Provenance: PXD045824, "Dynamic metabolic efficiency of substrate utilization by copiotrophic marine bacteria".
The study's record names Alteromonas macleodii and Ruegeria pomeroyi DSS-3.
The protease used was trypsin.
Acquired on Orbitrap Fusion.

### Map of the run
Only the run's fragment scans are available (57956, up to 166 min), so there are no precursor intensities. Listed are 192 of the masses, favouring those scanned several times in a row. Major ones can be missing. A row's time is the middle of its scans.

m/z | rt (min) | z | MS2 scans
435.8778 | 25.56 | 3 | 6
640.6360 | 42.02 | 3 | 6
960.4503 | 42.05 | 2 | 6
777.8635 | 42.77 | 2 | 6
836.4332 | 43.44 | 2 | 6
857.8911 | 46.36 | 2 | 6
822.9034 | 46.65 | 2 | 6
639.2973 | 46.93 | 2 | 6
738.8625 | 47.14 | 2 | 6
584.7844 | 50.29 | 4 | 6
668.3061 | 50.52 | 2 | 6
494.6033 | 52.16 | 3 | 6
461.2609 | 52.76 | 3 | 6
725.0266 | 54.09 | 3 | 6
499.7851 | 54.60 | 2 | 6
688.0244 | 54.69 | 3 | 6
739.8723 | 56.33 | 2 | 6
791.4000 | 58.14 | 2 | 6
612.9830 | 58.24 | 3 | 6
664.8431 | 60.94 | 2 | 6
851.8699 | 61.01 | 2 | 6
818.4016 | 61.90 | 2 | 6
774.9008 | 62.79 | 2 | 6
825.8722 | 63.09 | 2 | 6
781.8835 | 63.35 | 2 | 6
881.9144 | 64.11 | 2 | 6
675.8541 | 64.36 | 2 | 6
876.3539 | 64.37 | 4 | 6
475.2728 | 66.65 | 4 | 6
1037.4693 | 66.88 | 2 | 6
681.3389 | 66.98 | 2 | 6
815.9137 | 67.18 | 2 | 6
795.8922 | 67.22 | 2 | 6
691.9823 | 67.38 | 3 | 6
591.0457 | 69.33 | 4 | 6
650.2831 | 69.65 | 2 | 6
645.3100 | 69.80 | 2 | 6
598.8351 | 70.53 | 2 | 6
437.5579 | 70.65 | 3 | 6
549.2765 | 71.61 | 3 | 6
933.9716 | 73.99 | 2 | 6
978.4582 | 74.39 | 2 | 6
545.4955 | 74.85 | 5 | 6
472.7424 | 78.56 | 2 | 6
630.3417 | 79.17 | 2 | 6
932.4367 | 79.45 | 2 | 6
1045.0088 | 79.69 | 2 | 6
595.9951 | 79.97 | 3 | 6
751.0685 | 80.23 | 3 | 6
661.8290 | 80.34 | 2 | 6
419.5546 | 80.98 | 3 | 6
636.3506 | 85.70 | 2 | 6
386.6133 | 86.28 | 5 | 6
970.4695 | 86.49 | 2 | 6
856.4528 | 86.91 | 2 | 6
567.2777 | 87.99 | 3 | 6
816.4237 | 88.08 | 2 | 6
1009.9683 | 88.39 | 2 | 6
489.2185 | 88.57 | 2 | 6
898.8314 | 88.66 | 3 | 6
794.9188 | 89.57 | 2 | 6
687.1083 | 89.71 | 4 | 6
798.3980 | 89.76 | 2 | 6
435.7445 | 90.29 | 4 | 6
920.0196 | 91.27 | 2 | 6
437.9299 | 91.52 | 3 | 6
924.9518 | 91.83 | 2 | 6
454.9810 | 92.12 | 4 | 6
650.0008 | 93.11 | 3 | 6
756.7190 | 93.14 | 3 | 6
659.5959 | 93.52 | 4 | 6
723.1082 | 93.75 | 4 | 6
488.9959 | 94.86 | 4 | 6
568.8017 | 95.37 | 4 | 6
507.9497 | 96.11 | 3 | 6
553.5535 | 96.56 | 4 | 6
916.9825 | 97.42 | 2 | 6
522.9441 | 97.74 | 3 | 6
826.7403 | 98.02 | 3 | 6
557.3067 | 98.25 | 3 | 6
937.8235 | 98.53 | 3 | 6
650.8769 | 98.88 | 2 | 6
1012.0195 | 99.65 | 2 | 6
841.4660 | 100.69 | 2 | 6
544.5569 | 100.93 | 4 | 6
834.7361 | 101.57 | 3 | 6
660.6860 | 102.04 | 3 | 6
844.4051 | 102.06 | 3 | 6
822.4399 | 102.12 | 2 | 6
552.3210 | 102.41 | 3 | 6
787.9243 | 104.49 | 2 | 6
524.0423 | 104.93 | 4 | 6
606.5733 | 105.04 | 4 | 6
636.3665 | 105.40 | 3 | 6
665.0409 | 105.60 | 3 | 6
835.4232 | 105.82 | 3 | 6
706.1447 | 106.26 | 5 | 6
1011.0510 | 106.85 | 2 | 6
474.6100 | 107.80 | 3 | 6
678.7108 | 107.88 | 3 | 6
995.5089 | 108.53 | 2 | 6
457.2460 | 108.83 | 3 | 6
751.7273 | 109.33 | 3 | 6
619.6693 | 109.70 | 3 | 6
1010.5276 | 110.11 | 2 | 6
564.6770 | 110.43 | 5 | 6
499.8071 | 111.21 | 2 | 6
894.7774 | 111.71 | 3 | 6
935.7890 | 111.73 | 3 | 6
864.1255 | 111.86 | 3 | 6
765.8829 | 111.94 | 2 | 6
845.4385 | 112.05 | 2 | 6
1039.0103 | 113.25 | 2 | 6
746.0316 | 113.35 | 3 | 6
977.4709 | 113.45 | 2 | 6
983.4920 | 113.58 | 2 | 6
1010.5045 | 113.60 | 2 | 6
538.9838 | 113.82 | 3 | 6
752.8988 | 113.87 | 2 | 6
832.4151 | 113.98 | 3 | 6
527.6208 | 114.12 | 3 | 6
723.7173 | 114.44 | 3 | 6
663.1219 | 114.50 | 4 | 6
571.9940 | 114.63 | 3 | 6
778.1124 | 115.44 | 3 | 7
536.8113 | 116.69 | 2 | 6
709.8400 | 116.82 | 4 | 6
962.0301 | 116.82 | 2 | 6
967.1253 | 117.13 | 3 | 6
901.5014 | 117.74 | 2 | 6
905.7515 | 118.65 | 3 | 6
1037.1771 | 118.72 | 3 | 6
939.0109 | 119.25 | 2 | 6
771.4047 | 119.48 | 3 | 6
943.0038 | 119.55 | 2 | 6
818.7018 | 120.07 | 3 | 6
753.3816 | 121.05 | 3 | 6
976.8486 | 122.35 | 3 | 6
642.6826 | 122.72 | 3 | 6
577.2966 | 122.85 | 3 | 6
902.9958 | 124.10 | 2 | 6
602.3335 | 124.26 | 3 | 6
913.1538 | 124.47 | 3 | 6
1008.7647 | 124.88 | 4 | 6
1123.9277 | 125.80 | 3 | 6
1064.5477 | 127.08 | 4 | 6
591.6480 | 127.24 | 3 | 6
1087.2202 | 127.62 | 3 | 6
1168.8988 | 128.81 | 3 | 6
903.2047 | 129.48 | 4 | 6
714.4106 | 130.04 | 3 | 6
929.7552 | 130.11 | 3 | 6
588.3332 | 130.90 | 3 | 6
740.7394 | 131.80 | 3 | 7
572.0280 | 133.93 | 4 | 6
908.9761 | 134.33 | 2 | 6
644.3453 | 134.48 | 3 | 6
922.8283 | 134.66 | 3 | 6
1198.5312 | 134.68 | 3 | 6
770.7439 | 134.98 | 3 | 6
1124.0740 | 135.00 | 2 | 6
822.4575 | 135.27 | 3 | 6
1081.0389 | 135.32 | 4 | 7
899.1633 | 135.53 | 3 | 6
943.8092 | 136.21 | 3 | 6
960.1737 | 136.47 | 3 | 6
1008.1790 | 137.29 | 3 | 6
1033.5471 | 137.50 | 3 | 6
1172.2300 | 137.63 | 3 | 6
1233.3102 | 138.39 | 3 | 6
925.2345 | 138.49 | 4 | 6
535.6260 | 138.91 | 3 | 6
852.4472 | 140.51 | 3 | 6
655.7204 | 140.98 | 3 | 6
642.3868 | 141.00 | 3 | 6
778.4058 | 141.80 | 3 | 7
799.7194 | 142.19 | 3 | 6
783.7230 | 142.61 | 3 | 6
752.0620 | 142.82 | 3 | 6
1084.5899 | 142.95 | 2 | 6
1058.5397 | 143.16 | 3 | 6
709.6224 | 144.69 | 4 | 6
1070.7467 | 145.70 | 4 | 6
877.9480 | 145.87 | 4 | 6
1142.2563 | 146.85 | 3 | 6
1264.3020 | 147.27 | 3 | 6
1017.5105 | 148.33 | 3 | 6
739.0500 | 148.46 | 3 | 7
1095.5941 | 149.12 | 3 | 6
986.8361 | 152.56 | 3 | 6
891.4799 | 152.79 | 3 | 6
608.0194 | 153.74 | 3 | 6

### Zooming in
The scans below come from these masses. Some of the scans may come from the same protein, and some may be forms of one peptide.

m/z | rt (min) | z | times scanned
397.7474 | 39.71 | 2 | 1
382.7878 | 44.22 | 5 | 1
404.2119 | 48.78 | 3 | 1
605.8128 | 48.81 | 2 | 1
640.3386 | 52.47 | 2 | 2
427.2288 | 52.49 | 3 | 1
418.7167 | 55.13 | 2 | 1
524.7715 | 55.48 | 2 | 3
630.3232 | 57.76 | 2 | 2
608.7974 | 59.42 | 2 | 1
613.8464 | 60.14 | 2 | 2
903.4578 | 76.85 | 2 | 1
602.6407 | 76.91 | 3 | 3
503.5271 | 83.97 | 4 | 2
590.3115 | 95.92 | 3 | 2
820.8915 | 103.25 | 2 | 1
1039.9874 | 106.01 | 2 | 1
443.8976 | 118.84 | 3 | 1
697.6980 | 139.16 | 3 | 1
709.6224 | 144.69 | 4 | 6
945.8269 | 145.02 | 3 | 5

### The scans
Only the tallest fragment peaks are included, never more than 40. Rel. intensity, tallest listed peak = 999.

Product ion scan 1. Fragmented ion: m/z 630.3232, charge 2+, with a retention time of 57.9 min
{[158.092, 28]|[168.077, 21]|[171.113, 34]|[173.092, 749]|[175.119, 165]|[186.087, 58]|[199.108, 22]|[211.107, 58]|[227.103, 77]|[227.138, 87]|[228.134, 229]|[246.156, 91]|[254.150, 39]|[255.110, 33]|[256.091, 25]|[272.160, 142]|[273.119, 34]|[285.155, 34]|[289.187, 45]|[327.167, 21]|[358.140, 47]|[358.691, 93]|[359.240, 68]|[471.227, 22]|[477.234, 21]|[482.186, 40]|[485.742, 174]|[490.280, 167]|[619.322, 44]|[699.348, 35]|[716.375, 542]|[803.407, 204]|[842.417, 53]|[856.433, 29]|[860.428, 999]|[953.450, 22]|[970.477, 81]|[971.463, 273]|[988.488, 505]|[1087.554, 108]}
Shortlist:
#1 TAVQGSPEMLAR: firm
Protein: Phenylacetic acid degradation protein PaaZ (paaZ, Q5LVG7)
Peaks accounted for: {"y1-NH3": 158.092, "int. AV": 171.113, "b2": 173.092, "y1": 175.119, "int. QG": 186.087, "int. PE-CO": 199.108, "int. PE": 227.103, "int. VQ": 228.134, "y2": 246.156, "b3-H2O": 254.150, "int. QGS-H2O": 255.110, "b3": 272.160, "int. QGS": 273.119, "int. VQG": 285.155, "int. PEM": 358.140, "y6++": 358.691, "y3": 359.240, "int. PEML": 471.227, "y9-H2O++": 485.742, "y4": 490.280, "y5": 619.322, "y6-NH3": 699.348, "y6": 716.375, "y7": 803.407, "y8-H2O": 842.417, "y8": 860.428, "y9-H2O": 970.477, "y9-NH3": 971.463, "y9": 988.488, "y10": 1087.554}

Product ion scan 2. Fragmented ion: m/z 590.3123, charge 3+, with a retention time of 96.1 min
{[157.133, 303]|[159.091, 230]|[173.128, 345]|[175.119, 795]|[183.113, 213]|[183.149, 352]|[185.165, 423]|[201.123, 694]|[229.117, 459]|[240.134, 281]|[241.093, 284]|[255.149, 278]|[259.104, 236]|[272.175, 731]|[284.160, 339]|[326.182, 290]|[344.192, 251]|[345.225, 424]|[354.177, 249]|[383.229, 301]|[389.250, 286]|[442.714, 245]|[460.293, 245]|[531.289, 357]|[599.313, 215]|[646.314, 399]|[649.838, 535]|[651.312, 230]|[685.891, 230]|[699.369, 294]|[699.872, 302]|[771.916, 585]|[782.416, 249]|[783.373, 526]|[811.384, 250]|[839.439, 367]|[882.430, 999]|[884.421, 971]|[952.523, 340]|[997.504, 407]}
Shortlist:
#1 GGGSLVTSLITHDADVAR: firm
Protein: Phenylacetic acid degradation protein PaaZ (paaZ, Q5LVG7)
Peaks accounted for: {"y1": 175.119, "b4-H2O": 241.093, "b4": 259.104, "y3": 345.225, "b5-H2O": 354.177, "y8++": 442.714, "y5": 531.289, "y11++": 599.313, "y6": 646.314, "y12++": 649.838, "y13++": 699.369, "y13++ isotope": 699.872, "y7": 783.373, "y8": 884.421, "y9": 997.504}

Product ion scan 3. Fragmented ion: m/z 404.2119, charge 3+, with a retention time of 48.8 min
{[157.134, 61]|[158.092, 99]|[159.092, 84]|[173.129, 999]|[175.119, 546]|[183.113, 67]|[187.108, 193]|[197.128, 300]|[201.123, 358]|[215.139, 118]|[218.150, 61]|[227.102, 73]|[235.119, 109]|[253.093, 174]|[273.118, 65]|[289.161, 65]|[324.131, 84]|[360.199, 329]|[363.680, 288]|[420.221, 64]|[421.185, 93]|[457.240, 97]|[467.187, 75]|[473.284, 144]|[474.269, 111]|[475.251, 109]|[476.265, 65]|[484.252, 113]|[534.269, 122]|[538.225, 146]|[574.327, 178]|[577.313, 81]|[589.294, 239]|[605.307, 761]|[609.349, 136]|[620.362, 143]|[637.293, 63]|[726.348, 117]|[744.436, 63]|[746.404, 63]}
Shortlist:
#1 DVDHAVTLANR: firm
Protein: Phenylacetic acid degradation protein PaaZ (paaZ, Q5LVG7)
Peaks accounted for: {"y1-NH3": 158.092, "y1": 175.119, "a2": 187.108, "y2": 289.161, "int. DHA": 324.131, "y3": 360.199, "b4": 467.187, "y4": 473.284, "b5": 538.225, "y5": 574.327, "b6": 637.293, "y7": 744.436}

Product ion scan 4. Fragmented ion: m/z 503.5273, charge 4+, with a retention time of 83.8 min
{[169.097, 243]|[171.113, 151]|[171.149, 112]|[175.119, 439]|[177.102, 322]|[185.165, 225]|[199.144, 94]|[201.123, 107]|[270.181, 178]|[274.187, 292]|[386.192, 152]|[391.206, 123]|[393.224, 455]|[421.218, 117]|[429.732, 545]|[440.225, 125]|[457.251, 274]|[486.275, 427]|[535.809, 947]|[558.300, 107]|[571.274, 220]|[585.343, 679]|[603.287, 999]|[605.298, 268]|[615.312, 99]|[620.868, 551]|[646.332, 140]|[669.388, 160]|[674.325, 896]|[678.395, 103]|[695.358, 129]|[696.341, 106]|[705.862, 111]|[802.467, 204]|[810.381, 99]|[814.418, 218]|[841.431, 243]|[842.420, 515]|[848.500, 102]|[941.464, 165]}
Shortlist:
#1 YARPDAPAVVLPRPDAFR: firm
Protein: Phytase-like domain-containing protein (SPO0125, Q5LWS5)
Peaks accounted for: {"int. AP": 169.097, "int. AV": 171.113, "int. VV-CO": 171.149, "y1": 175.119, "int. VV": 199.144, "int. AVV": 270.181, "b7++": 386.192, "b3": 391.206, "y3": 393.224, "y7-NH3++": 421.218, "y7++": 429.732, "int. ARPD": 440.225, "y8++": 486.275, "y9++": 535.809, "y10++": 585.343, "b5": 603.287, "y5": 605.298, "a6": 646.332, "y12++": 669.388, "b6": 674.325, "a8": 814.418, "y7-NH3": 841.431, "b8": 842.420}

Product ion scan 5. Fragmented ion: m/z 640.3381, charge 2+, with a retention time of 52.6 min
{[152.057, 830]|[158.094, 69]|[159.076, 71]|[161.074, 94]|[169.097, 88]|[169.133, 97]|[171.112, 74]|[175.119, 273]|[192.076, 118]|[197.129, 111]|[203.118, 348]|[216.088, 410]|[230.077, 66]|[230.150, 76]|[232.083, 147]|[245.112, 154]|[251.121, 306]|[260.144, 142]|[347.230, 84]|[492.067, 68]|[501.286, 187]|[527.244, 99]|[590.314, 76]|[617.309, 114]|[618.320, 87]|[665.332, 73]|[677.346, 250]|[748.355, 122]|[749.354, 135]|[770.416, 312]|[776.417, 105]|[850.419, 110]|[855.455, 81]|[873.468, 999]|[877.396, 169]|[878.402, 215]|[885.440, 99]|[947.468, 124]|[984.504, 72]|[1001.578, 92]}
Shortlist:
#1 FMKPVSAGDSIK: firm
Protein: Phenylacetic acid degradation protein PaaZ (paaZ, Q5LVG7)
Peaks accounted for: {"a2": 251.121, "y3": 347.230, "y10++": 501.286, "int. PVSAGD": 527.244, "y6": 590.314, "y7": 677.346, "y8": 776.417, "y9-H2O": 855.455, "y9": 873.468}

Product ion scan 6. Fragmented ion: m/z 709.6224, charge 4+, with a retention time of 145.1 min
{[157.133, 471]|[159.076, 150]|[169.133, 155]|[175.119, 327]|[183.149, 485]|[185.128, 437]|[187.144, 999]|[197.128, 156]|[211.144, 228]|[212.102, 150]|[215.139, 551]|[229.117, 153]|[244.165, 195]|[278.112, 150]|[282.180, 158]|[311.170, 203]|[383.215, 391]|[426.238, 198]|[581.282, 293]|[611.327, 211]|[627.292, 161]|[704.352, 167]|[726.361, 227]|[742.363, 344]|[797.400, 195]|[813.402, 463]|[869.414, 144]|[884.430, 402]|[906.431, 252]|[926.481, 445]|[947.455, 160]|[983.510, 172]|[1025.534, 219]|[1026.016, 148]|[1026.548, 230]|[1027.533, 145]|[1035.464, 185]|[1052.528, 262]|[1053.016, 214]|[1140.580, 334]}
Shortlist:
#1 TIASAITGAPIASAGNDALDVLAMLDHAR: good
Protein: Phenylacetic acid degradation protein PaaZ (paaZ, Q5LVG7)
Peaks accounted for: {"int. IA-CO": 157.133, "int. AS": 159.076, "y1": 175.119, "int. PI-CO": 183.149, "int. IA": 185.128, "a2": 187.144, "b2-H2O": 197.128, "int. PI": 211.144, "b2": 215.139, "int. LD": 229.117, "int. API": 282.180, "y3": 383.215, "b5-H2O": 426.238, "y5": 611.327, "y6": 742.363, "y7": 813.402, "y8": 926.481, "y21-NH3++": 1052.528, "y10": 1140.580}

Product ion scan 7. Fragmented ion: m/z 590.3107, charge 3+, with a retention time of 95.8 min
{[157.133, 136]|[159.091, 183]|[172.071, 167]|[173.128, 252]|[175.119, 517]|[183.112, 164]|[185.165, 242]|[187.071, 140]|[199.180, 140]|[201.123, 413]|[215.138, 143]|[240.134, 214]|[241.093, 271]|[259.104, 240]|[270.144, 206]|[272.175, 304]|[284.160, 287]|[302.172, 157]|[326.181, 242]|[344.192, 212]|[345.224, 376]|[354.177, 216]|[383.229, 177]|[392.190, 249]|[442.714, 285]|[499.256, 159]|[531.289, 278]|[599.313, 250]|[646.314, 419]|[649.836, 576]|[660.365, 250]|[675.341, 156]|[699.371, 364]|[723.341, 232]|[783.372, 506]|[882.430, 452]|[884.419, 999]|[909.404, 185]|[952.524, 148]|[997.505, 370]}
Same precursor as scan 2 and at about the same time. Recurring here: that scan's y6, y7, y8, y8++, y9, y11++, y12++ and y13++.
Shortlist:
#1 GGGSLVTSLITHDADVAR: firm
Protein: Phenylacetic acid degradation protein PaaZ (paaZ, Q5LVG7)
Peaks accounted for: {"b3": 172.071, "int. SL-CO": 173.128, "y1": 175.119, "int. SL-H2O": 183.112, "int. DA": 187.071, "int. SL": 201.123, "int. IT": 215.138, "b4-H2O": 241.093, "b4": 259.104, "int. TSL-H2O": 284.160, "int. TSL": 302.172, "y3": 345.224, "b5-H2O": 354.177, "y7++": 392.190, "y8++": 442.714, "y9++": 499.256, "y5": 531.289, "y11++": 599.313, "y6": 646.314, "y12++": 649.836, "y13++": 699.371, "y7": 783.372, "y8": 884.419, "y9": 997.505}

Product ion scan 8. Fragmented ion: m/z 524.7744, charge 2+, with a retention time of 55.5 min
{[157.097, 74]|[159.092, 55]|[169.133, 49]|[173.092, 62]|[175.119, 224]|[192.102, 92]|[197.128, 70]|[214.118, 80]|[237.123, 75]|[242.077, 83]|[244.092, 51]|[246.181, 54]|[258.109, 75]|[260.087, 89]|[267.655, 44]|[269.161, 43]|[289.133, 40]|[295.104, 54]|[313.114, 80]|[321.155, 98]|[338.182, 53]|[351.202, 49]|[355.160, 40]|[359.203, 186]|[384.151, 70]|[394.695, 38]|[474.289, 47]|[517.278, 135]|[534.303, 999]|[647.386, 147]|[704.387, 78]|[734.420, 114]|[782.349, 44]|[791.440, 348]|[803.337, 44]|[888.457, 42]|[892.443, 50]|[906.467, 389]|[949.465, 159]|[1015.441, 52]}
Shortlist:
#1 AADGSIPVYR: firm
Protein: Phytase-like domain-containing protein (SPO0125, Q5LWS5)
Peaks accounted for: {"int. PV-CO": 169.133, "y1": 175.119, "int. PV": 197.128, "int. DGS-H2O": 242.077, "int. ADG": 244.092, "b3": 258.109, "int. DGS": 260.087, "y2-NH3": 321.155, "y2": 338.182, "y6-NH3++": 359.203, "b5-H2O": 384.151, "y4-NH3": 517.278, "y4": 534.303, "y5": 647.386, "y6": 734.420, "y7": 791.440, "y8-H2O": 888.457, "y8": 906.467}
Looks chimeric with: VGGMTEVEVK [z=2] - b2 157.097, b3 214.118, y2 246.181, y4 474.289, y6 704.387, y8 892.443, y9 949.465

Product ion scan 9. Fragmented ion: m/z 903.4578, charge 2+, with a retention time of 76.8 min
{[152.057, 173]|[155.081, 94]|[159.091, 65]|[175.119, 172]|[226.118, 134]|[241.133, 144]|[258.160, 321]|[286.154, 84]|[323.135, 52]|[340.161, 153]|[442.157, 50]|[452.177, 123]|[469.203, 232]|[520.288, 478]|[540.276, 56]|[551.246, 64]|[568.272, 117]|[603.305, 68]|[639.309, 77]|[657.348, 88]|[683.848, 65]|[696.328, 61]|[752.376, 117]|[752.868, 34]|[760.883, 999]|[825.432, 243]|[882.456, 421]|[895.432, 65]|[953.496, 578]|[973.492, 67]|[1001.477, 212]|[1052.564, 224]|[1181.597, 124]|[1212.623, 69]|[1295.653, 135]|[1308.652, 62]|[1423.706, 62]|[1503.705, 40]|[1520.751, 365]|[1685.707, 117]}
Shortlist:
#1 WVPGANEVAGPAHPFTR: firm
Protein: Phenylacetic acid degradation protein PaaZ (paaZ, Q5LVG7)
Peaks accounted for: {"int. PG": 155.081, "W immonium": 159.091, "y1": 175.119, "int. PGA": 226.118, "a2": 258.160, "b2": 286.154, "int. PGAN": 340.161, "int. PGANE": 469.203, "y4": 520.288, "int. PGANEV": 568.272, "y5": 657.348, "y13++": 683.848, "y15-NH3++": 752.376, "y15++": 760.883, "y7": 825.432, "y8": 882.456, "y9": 953.496, "y10": 1052.564, "y11": 1181.597, "y12": 1295.653, "y14": 1423.706, "y15": 1520.751}

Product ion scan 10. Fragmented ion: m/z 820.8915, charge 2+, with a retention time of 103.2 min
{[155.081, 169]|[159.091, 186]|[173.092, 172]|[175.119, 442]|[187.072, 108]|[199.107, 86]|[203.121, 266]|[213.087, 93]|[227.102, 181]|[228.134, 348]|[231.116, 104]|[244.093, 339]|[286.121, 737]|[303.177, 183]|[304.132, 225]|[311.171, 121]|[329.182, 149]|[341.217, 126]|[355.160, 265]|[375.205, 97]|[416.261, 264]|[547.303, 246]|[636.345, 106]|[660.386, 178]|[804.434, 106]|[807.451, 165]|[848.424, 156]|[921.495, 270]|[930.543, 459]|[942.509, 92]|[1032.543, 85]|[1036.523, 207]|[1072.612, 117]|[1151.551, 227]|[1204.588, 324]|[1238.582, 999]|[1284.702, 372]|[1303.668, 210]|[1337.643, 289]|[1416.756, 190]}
Shortlist:
#1 ATMVSDDNFLMLQR: firm
Protein: Phytase-like domain-containing protein (SPO0125, Q5LWS5)
Peaks accounted for: {"b2-H2O": 155.081, "b2": 173.092, "y1": 175.119, "int. MV-CO": 203.121, "int. MV": 231.116, "b3-H2O": 286.121, "y2": 303.177, "b3": 304.132, "int. NFL": 375.205, "y3": 416.261, "y4": 547.303, "y5": 660.386, "y6": 807.451, "y7": 921.495, "y8": 1036.523, "y9": 1151.551, "y10": 1238.582, "y11": 1337.643}

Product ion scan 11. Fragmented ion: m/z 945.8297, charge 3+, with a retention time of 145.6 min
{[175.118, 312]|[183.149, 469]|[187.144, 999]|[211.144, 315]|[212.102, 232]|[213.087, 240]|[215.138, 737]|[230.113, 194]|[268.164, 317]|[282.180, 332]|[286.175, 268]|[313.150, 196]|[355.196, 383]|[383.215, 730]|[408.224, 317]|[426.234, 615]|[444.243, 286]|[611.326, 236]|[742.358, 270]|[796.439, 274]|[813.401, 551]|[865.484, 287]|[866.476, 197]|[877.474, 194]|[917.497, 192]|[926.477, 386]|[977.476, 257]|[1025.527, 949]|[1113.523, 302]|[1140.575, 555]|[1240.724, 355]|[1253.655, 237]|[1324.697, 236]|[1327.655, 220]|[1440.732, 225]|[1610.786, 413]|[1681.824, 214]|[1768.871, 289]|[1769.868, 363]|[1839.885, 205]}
Same neutral mass as scan 6, in a different charge state. Shared peaks include scan 6's b2, y1, y3, y5, y6, y7, y8 and y10.
Shortlist:
#1 TIASAITGAPIASAGNDALDVLAMLDHAR: firm
Protein: Phenylacetic acid degradation protein PaaZ (paaZ, Q5LVG7)
Peaks accounted for: {"y1": 175.118, "int. PI-CO": 183.149, "a2": 187.144, "int. PI": 211.144, "int. ASA-H2O": 212.102, "b2": 215.138, "int. ASA": 230.113, "b3-H2O": 268.164, "int. API": 282.180, "b3": 286.175, "b4-H2O": 355.196, "y3": 383.215, "b5-H2O": 426.234, "b5": 444.243, "y5": 611.326, "y6": 742.358, "y7": 813.401, "b10-H2O": 865.484, "y8": 926.477, "y20++": 1025.527, "y10": 1140.575, "y11": 1253.655, "y12": 1324.697, "y15": 1610.786, "y16": 1681.824, "y17": 1768.871, "y17 isotope": 1769.868, "y18": 1839.885}

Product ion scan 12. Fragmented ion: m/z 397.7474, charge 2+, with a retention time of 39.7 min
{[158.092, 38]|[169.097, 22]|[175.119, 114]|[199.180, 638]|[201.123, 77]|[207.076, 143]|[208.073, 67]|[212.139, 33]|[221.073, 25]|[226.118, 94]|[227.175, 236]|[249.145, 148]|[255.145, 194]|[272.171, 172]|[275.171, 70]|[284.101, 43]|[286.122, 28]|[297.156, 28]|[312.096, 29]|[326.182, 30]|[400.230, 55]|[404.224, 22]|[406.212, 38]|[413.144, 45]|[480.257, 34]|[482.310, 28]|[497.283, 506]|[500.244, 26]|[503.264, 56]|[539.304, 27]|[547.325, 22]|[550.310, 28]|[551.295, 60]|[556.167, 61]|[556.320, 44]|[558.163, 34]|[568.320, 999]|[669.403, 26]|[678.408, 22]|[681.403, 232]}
Shortlist:
#1 IIAPQPR: firm
Protein: Phenylacetic acid degradation protein PaaZ (paaZ, Q5LVG7)
Peaks accounted for: {"y1-NH3": 158.092, "int. AP": 169.097, "y1": 175.119, "a2": 199.180, "int. PQ": 226.118, "b2": 227.175, "y4++": 249.145, "y2-NH3": 255.145, "y2": 272.171, "int. APQ": 297.156, "y3": 400.230, "y4-NH3": 480.257, "y4": 497.283, "y5-NH3": 551.295, "y5": 568.320, "y6": 681.403}

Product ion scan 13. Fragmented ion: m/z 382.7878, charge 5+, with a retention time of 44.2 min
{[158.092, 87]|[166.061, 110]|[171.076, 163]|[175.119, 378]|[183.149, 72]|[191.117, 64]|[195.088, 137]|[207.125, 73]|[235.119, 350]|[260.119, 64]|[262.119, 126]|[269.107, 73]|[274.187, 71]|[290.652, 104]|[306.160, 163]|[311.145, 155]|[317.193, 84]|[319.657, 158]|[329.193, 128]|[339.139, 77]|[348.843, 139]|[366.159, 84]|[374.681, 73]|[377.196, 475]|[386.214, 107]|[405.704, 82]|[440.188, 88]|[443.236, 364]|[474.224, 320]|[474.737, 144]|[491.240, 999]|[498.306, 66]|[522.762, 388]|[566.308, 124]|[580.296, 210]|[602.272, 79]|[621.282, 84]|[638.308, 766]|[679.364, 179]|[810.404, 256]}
Shortlist:
#1 ESTGHGSPLPHMVHGGPGR: good
Protein: Phenylacetic acid degradation protein PaaZ (paaZ, Q5LVG7)
Peaks accounted for: {"y1-NH3": 158.092, "y1": 175.119, "y6++": 290.652, "y3": 329.193, "int. GHGS": 339.139, "y10+++": 348.843, "int. PHM": 366.159, "y4": 386.214, "y8++": 405.704, "y5": 443.236, "y10++": 522.762, "y6": 580.296, "y7": 679.364, "y8": 810.404}

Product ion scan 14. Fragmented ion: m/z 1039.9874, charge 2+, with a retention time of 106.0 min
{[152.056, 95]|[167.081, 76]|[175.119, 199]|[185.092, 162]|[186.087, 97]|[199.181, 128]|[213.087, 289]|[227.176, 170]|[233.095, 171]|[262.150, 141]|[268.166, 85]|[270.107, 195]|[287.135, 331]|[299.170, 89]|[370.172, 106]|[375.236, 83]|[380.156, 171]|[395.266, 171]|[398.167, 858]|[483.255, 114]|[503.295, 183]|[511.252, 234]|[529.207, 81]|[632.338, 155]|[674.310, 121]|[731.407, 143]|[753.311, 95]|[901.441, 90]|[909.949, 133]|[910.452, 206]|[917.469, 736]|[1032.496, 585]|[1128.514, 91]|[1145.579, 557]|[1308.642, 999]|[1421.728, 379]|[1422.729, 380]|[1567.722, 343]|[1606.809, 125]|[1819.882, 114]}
Shortlist:
#1 EMPDGQIYLDGEVEQLSR: firm
Protein: Phenylacetic acid degradation protein PaaZ (paaZ, Q5LVG7)
Peaks accounted for: {"y1": 175.119, "int. PD-CO": 185.092, "int. GQ": 186.087, "int. PD": 213.087, "a2": 233.095, "y2": 262.150, "int. PDG": 270.107, "int. GQI": 299.170, "y3": 375.236, "int. PDGQ": 398.167, "y4": 503.295, "int. PDGQI": 511.252, "y5": 632.338, "y6": 731.407, "y16-NH3++": 901.441, "y16++": 909.949, "y16++ isotope": 910.452, "y8": 917.469, "y9": 1032.496, "y10": 1145.579, "y11": 1308.642, "y12": 1421.728, "y12 isotope": 1422.729, "y14": 1606.809}

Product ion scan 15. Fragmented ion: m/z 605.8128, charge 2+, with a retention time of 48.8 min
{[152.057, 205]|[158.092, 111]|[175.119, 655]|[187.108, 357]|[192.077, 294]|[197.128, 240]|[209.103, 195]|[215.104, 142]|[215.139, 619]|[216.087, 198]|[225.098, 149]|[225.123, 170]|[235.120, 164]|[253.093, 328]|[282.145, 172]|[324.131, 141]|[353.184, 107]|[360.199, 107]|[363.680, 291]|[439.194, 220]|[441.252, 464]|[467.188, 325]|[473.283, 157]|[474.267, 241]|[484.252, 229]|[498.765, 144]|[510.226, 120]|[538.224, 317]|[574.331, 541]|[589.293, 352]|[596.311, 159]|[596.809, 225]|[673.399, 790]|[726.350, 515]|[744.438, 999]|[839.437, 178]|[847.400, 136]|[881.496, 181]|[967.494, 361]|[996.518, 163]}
Same neutral mass as scan 3, in a different charge state and at about the same time. Recurring here: scan 3's b4, b5, y1, y3, y4, y5 and y7.
Shortlist:
#1 DVDHAVTLANR: firm
Protein: Phenylacetic acid degradation protein PaaZ (paaZ, Q5LVG7)
Peaks accounted for: {"y1-NH3": 158.092, "y1": 175.119, "a2": 187.108, "int. TL-H2O": 197.128, "int. HA": 209.103, "b2": 215.104, "int. TL": 215.139, "int. DH-CO": 225.098, "int. DH": 253.093, "int. DHA": 324.131, "y3": 360.199, "a4": 439.194, "y8++": 441.252, "b4": 467.188, "y4": 473.283, "y9++": 498.765, "b5": 538.224, "y5": 574.331, "parent-H2O++": 596.809, "y6": 673.399, "y7": 744.438, "y8": 881.496, "y9": 996.518}

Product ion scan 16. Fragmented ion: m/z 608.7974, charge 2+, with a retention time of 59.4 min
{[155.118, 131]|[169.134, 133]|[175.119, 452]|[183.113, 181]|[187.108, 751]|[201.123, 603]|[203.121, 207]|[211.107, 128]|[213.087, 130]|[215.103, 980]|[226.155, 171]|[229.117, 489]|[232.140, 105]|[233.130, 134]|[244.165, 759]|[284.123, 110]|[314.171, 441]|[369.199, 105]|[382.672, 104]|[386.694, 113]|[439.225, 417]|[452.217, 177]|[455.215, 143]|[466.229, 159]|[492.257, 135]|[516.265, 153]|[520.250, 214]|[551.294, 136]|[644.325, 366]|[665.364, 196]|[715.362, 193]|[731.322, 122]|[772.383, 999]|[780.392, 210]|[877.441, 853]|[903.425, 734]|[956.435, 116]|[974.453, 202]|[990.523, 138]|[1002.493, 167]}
Shortlist:
#1 DVVMGAGAFHGR: firm
Protein: Phenylacetic acid degradation protein PaaZ (paaZ, Q5LVG7)
Peaks accounted for: {"y1": 175.119, "a2": 187.108, "b2": 215.103, "y2": 232.140, "b3": 314.171, "y3": 369.199, "y8++": 386.694, "y9++": 452.217, "y4": 516.265, "y6": 644.325, "y7": 715.362, "y8": 772.383, "y9": 903.425, "y10": 1002.493}

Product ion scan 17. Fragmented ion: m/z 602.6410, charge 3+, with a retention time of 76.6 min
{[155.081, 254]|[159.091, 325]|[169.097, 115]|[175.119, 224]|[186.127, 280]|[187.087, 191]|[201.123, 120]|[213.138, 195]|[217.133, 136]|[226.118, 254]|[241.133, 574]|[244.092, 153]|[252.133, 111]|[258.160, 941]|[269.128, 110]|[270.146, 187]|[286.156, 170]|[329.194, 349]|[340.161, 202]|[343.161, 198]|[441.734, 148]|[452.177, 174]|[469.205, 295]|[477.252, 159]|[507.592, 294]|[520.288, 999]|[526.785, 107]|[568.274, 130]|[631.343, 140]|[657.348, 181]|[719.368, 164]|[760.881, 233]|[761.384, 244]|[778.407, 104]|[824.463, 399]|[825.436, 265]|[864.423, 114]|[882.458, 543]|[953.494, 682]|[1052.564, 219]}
The same neutral mass as scan 9, at another charge and at about the same time. Shared peaks include that scan's y1, y4, y5, y7, y8, y9, y10 and y15++.
Shortlist:
#1 WVPGANEVAGPAHPFTR: firm
Protein: Phenylacetic acid degradation protein PaaZ (paaZ, Q5LVG7)
Peaks accounted for: {"int. PG": 155.081, "W immonium": 159.091, "int. PA": 169.097, "y1": 175.119, "int. PGA": 226.118, "int. NE": 244.092, "y4-NH3++": 252.133, "a2": 258.160, "b2": 286.156, "int. PGAN": 340.161, "int. NEV": 343.161, "y8++": 441.734, "int. PGANE": 469.205, "y9++": 477.252, "y15+++": 507.592, "y4": 520.288, "y10++": 526.785, "int. PGANEV": 568.274, "y5": 657.348, "y15++": 760.881, "y15++ isotope": 761.384, "y7": 825.436, "y8": 882.458, "y9": 953.494, "y10": 1052.564}

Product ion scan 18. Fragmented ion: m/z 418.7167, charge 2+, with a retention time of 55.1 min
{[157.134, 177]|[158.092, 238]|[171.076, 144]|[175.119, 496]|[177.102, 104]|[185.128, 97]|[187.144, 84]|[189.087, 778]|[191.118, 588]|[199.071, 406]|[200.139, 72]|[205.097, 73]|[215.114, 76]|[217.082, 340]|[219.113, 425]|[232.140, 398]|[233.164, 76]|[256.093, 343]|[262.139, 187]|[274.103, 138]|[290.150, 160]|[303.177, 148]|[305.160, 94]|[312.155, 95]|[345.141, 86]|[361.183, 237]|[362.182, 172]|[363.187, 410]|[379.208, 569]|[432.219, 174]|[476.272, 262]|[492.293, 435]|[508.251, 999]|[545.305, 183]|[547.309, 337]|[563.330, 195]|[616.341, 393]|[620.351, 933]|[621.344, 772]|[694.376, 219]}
Shortlist:
#1 DTGAIGFR: firm
Protein: Phytase-like domain-containing protein (SPO0125, Q5LWS5)
Peaks accounted for: {"int. AI-CO": 157.134, "y1-NH3": 158.092, "y1": 175.119, "int. GF-CO": 177.102, "int. AI": 185.128, "a2": 189.087, "b2-H2O": 199.071, "int. GF": 205.097, "b2": 217.082, "b3-H2O": 256.093, "b3": 274.103, "y2-NH3": 305.160, "b4": 345.141, "y3-NH3": 362.182, "y3": 379.208, "y4": 492.293, "y5": 563.330, "y6": 620.351}
Looks chimeric with: AAFAITDK [z=2] - y2 262.139, b3 290.150, y3 363.187, y4 476.272, y5 547.309, y6 694.376

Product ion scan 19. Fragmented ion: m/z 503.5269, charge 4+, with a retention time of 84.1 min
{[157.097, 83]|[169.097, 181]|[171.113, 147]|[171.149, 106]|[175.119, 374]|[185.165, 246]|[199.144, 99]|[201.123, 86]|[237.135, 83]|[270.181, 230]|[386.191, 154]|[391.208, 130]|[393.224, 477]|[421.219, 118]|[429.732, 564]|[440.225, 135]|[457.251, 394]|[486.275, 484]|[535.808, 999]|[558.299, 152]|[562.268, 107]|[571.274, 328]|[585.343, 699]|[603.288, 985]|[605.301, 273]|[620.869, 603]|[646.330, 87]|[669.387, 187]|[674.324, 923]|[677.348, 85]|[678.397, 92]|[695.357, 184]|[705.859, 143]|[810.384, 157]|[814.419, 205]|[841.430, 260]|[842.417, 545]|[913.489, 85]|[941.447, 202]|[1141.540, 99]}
The same precursor as scan 4 and at about the same time. Recurring here: scan 4's y1, y3, y5, y7++, y8++, y9++, y10++ and y12++.
Shortlist:
#1 YARPDAPAVVLPRPDAFR: firm
Protein: Phytase-like domain-containing protein (SPO0125, Q5LWS5)
Peaks accounted for: {"int. AP": 169.097, "int. AV": 171.113, "int. VV-CO": 171.149, "y1": 175.119, "int. VV": 199.144, "int. AVV": 270.181, "b7++": 386.191, "b3": 391.208, "y3": 393.224, "y7-NH3++": 421.219, "y7++": 429.732, "int. ARPD": 440.225, "y8++": 486.275, "y9++": 535.808, "y10++": 585.343, "b5": 603.288, "y5": 605.301, "a6": 646.330, "y12++": 669.387, "b6": 674.324, "a8": 814.419, "y7-NH3": 841.430, "b8": 842.417}

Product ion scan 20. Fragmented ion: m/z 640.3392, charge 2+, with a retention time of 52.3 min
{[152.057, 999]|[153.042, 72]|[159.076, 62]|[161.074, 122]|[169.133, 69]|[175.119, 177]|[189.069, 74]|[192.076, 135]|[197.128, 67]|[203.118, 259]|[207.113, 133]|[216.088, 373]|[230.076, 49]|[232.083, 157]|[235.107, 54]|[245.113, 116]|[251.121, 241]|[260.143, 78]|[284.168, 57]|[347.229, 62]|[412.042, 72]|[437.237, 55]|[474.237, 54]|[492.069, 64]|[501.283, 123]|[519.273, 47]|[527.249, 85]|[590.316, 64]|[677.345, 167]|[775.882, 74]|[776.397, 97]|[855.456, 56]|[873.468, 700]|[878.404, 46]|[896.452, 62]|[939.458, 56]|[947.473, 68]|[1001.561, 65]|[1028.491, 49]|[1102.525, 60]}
The same precursor as scan 5 and at about the same time. The peaks in common include that scan's y3, y6, y7, y9 and y10++.
Shortlist:
#1 FMKPVSAGDSIK: firm
Protein: Phenylacetic acid degradation protein PaaZ (paaZ, Q5LVG7)
Peaks accounted for: {"a2": 251.121, "y3": 347.229, "y9++": 437.237, "y10++": 501.283, "y5": 519.273, "int. PVSAGD": 527.249, "y6": 590.316, "y7": 677.345, "y9-H2O": 855.456, "y9": 873.468, "y10": 1001.561}

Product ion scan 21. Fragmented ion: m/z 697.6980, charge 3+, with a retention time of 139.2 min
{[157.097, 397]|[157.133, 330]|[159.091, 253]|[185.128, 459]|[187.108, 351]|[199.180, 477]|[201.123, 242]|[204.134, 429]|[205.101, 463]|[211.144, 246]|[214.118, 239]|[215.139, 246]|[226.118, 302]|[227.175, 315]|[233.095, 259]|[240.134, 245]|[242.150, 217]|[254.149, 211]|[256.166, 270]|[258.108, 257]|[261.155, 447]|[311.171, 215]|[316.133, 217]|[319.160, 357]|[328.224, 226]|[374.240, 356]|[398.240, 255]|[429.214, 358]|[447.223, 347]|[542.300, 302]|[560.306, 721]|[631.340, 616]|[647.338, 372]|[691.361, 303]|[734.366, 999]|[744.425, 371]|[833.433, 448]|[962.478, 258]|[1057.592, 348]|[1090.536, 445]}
Shortlist: unassigned

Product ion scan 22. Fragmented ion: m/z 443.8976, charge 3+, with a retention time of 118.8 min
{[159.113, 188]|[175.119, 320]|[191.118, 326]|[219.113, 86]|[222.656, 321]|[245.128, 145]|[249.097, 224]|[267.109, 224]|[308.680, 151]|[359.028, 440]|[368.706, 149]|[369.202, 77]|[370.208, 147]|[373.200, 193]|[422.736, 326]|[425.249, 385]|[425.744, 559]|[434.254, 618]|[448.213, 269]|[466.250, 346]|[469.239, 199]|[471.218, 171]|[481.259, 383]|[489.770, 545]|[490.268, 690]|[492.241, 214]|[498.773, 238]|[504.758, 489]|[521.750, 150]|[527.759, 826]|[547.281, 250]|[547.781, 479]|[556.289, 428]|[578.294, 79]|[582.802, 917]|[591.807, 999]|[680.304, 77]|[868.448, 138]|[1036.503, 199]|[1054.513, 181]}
Shortlist:
#1 TVIGDPRDEATR: good
Protein: Phenylacetic acid degradation protein PaaZ (paaZ, Q5LVG7)
Peaks accounted for: {"y1": 175.119, "b7++": 370.208, "b9++": 492.241, "b10++": 527.759, "b10-H2O": 1036.503, "b10": 1054.513}

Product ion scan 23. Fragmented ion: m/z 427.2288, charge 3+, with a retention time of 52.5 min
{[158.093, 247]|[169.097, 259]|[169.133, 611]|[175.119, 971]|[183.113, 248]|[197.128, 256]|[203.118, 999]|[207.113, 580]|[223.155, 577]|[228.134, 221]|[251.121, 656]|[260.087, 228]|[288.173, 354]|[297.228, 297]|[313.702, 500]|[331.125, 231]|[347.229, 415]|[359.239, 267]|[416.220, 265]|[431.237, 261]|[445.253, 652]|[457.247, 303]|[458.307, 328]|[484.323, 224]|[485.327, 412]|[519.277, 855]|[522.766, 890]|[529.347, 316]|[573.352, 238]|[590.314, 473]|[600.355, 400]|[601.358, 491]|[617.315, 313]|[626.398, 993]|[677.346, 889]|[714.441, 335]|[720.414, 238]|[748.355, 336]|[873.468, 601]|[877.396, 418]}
The same neutral mass as scan 20, at another charge and at about the same time. The peaks in common include scan 20's y3, y5, y6, y7 and y9.
Shortlist:
#1 FMKPVSAGDSIK: good
Protein: Phenylacetic acid degradation protein PaaZ (paaZ, Q5LVG7)
Peaks accounted for: {"a2": 251.121, "int. GDS": 260.087, "int. SAGD": 331.125, "y3": 347.229, "y5": 519.277, "y6": 590.314, "y7": 677.346, "y9": 873.468}
Looks chimeric with: LNPAVIAR [z=2] - y1 175.119, b2 228.134, y3 359.239, y4 458.307, y5 529.347, y6 626.398

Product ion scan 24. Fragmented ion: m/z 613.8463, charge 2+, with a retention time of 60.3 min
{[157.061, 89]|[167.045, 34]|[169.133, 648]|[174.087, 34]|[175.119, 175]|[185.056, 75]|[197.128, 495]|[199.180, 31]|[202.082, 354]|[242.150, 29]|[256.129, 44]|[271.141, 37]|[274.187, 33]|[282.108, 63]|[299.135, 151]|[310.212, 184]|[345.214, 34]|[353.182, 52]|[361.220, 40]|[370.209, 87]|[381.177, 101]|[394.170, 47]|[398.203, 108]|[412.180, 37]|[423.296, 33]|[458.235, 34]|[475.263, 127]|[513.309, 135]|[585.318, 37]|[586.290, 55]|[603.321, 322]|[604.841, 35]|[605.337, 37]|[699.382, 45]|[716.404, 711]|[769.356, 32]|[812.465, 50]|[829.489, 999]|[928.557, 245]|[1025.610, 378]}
Shortlist:
#1 SNPVILQNSVR: firm
Protein: Phenylacetic acid degradation protein PaaZ (paaZ, Q5LVG7)
Peaks accounted for: {"int. PV-CO": 169.133, "a2": 174.087, "y1": 175.119, "b2-NH3": 185.056, "int. PV": 197.128, "b2": 202.082, "int. LQ": 242.150, "a3": 271.141, "y2": 274.187, "b3-NH3": 282.108, "b3": 299.135, "int. PVI": 310.212, "y3": 361.220, "a4": 370.209, "b4-NH3": 381.177, "b4": 398.203, "int. PVIL": 423.296, "y4-NH3": 458.235, "y4": 475.263, "y9++": 513.309, "y5-NH3": 586.290, "y5": 603.321, "parent-H2O++": 604.841, "parent-NH3++": 605.337, "y6-NH3": 699.382, "y6": 716.404, "y7-NH3": 812.465, "y7": 829.489, "y8": 928.557, "y9": 1025.610}

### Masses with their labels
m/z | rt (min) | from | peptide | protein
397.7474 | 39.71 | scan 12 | IIAPQPR | paaZ
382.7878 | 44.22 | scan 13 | ESTGHGSPLPHMVHGGPGR | paaZ
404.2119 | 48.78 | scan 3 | DVDHAVTLANR | paaZ
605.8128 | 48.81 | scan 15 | DVDHAVTLANR | paaZ
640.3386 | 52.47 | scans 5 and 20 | FMKPVSAGDSIK | paaZ
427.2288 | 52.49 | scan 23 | FMKPVSAGDSIK | paaZ
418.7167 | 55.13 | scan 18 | DTGAIGFR | Phytase-like domain-containing protein (Q5LWS5)
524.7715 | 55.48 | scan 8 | AADGSIPVYR | Phytase-like domain-containing protein (Q5LWS5)
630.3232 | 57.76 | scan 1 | TAVQGSPEMLAR | paaZ
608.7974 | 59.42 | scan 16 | DVVMGAGAFHGR | paaZ
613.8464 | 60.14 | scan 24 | SNPVILQNSVR | paaZ
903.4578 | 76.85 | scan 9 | WVPGANEVAGPAHPFTR | paaZ
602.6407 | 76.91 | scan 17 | WVPGANEVAGPAHPFTR | paaZ
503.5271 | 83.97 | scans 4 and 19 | YARPDAPAVVLPRPDAFR | Phytase-like domain-containing protein (Q5LWS5)
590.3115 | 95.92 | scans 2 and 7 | GGGSLVTSLITHDADVAR | paaZ
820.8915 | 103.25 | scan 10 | ATMVSDDNFLMLQR | Phytase-like domain-containing protein (Q5LWS5)
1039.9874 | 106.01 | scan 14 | EMPDGQIYLDGEVEQLSR | paaZ
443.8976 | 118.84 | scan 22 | TVIGDPRDEATR | paaZ
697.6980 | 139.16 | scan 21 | unknown | -
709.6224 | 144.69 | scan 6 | TIASAITGAPIASAGNDALDVLAMLDHAR | paaZ
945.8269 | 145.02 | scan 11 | TIASAITGAPIASAGNDALDVLAMLDHAR | paaZ

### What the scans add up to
- Scans 1, 2, 3, 5, 6, 7, 9, 11, 12, 13, 14, 15, 16, 17, 20, 22, 23 and 24: 12 peptides of Phenylacetic acid degradation protein PaaZ (paaZ, Q5LVG7). These scans cover residues 23-51, 119-136, 244-254, 303-309, 324-335, 412-452, 463-481, 501-512, 517-533 and 619-630 of its 673 residues.
- Scans 4, 8, 10, 18 and 19: 4 peptides of Phytase-like domain-containing protein (SPO0125, Q5LWS5). These scans cover residues 128-145, 173-182, 219-226 and 271-284 of its 294 residues.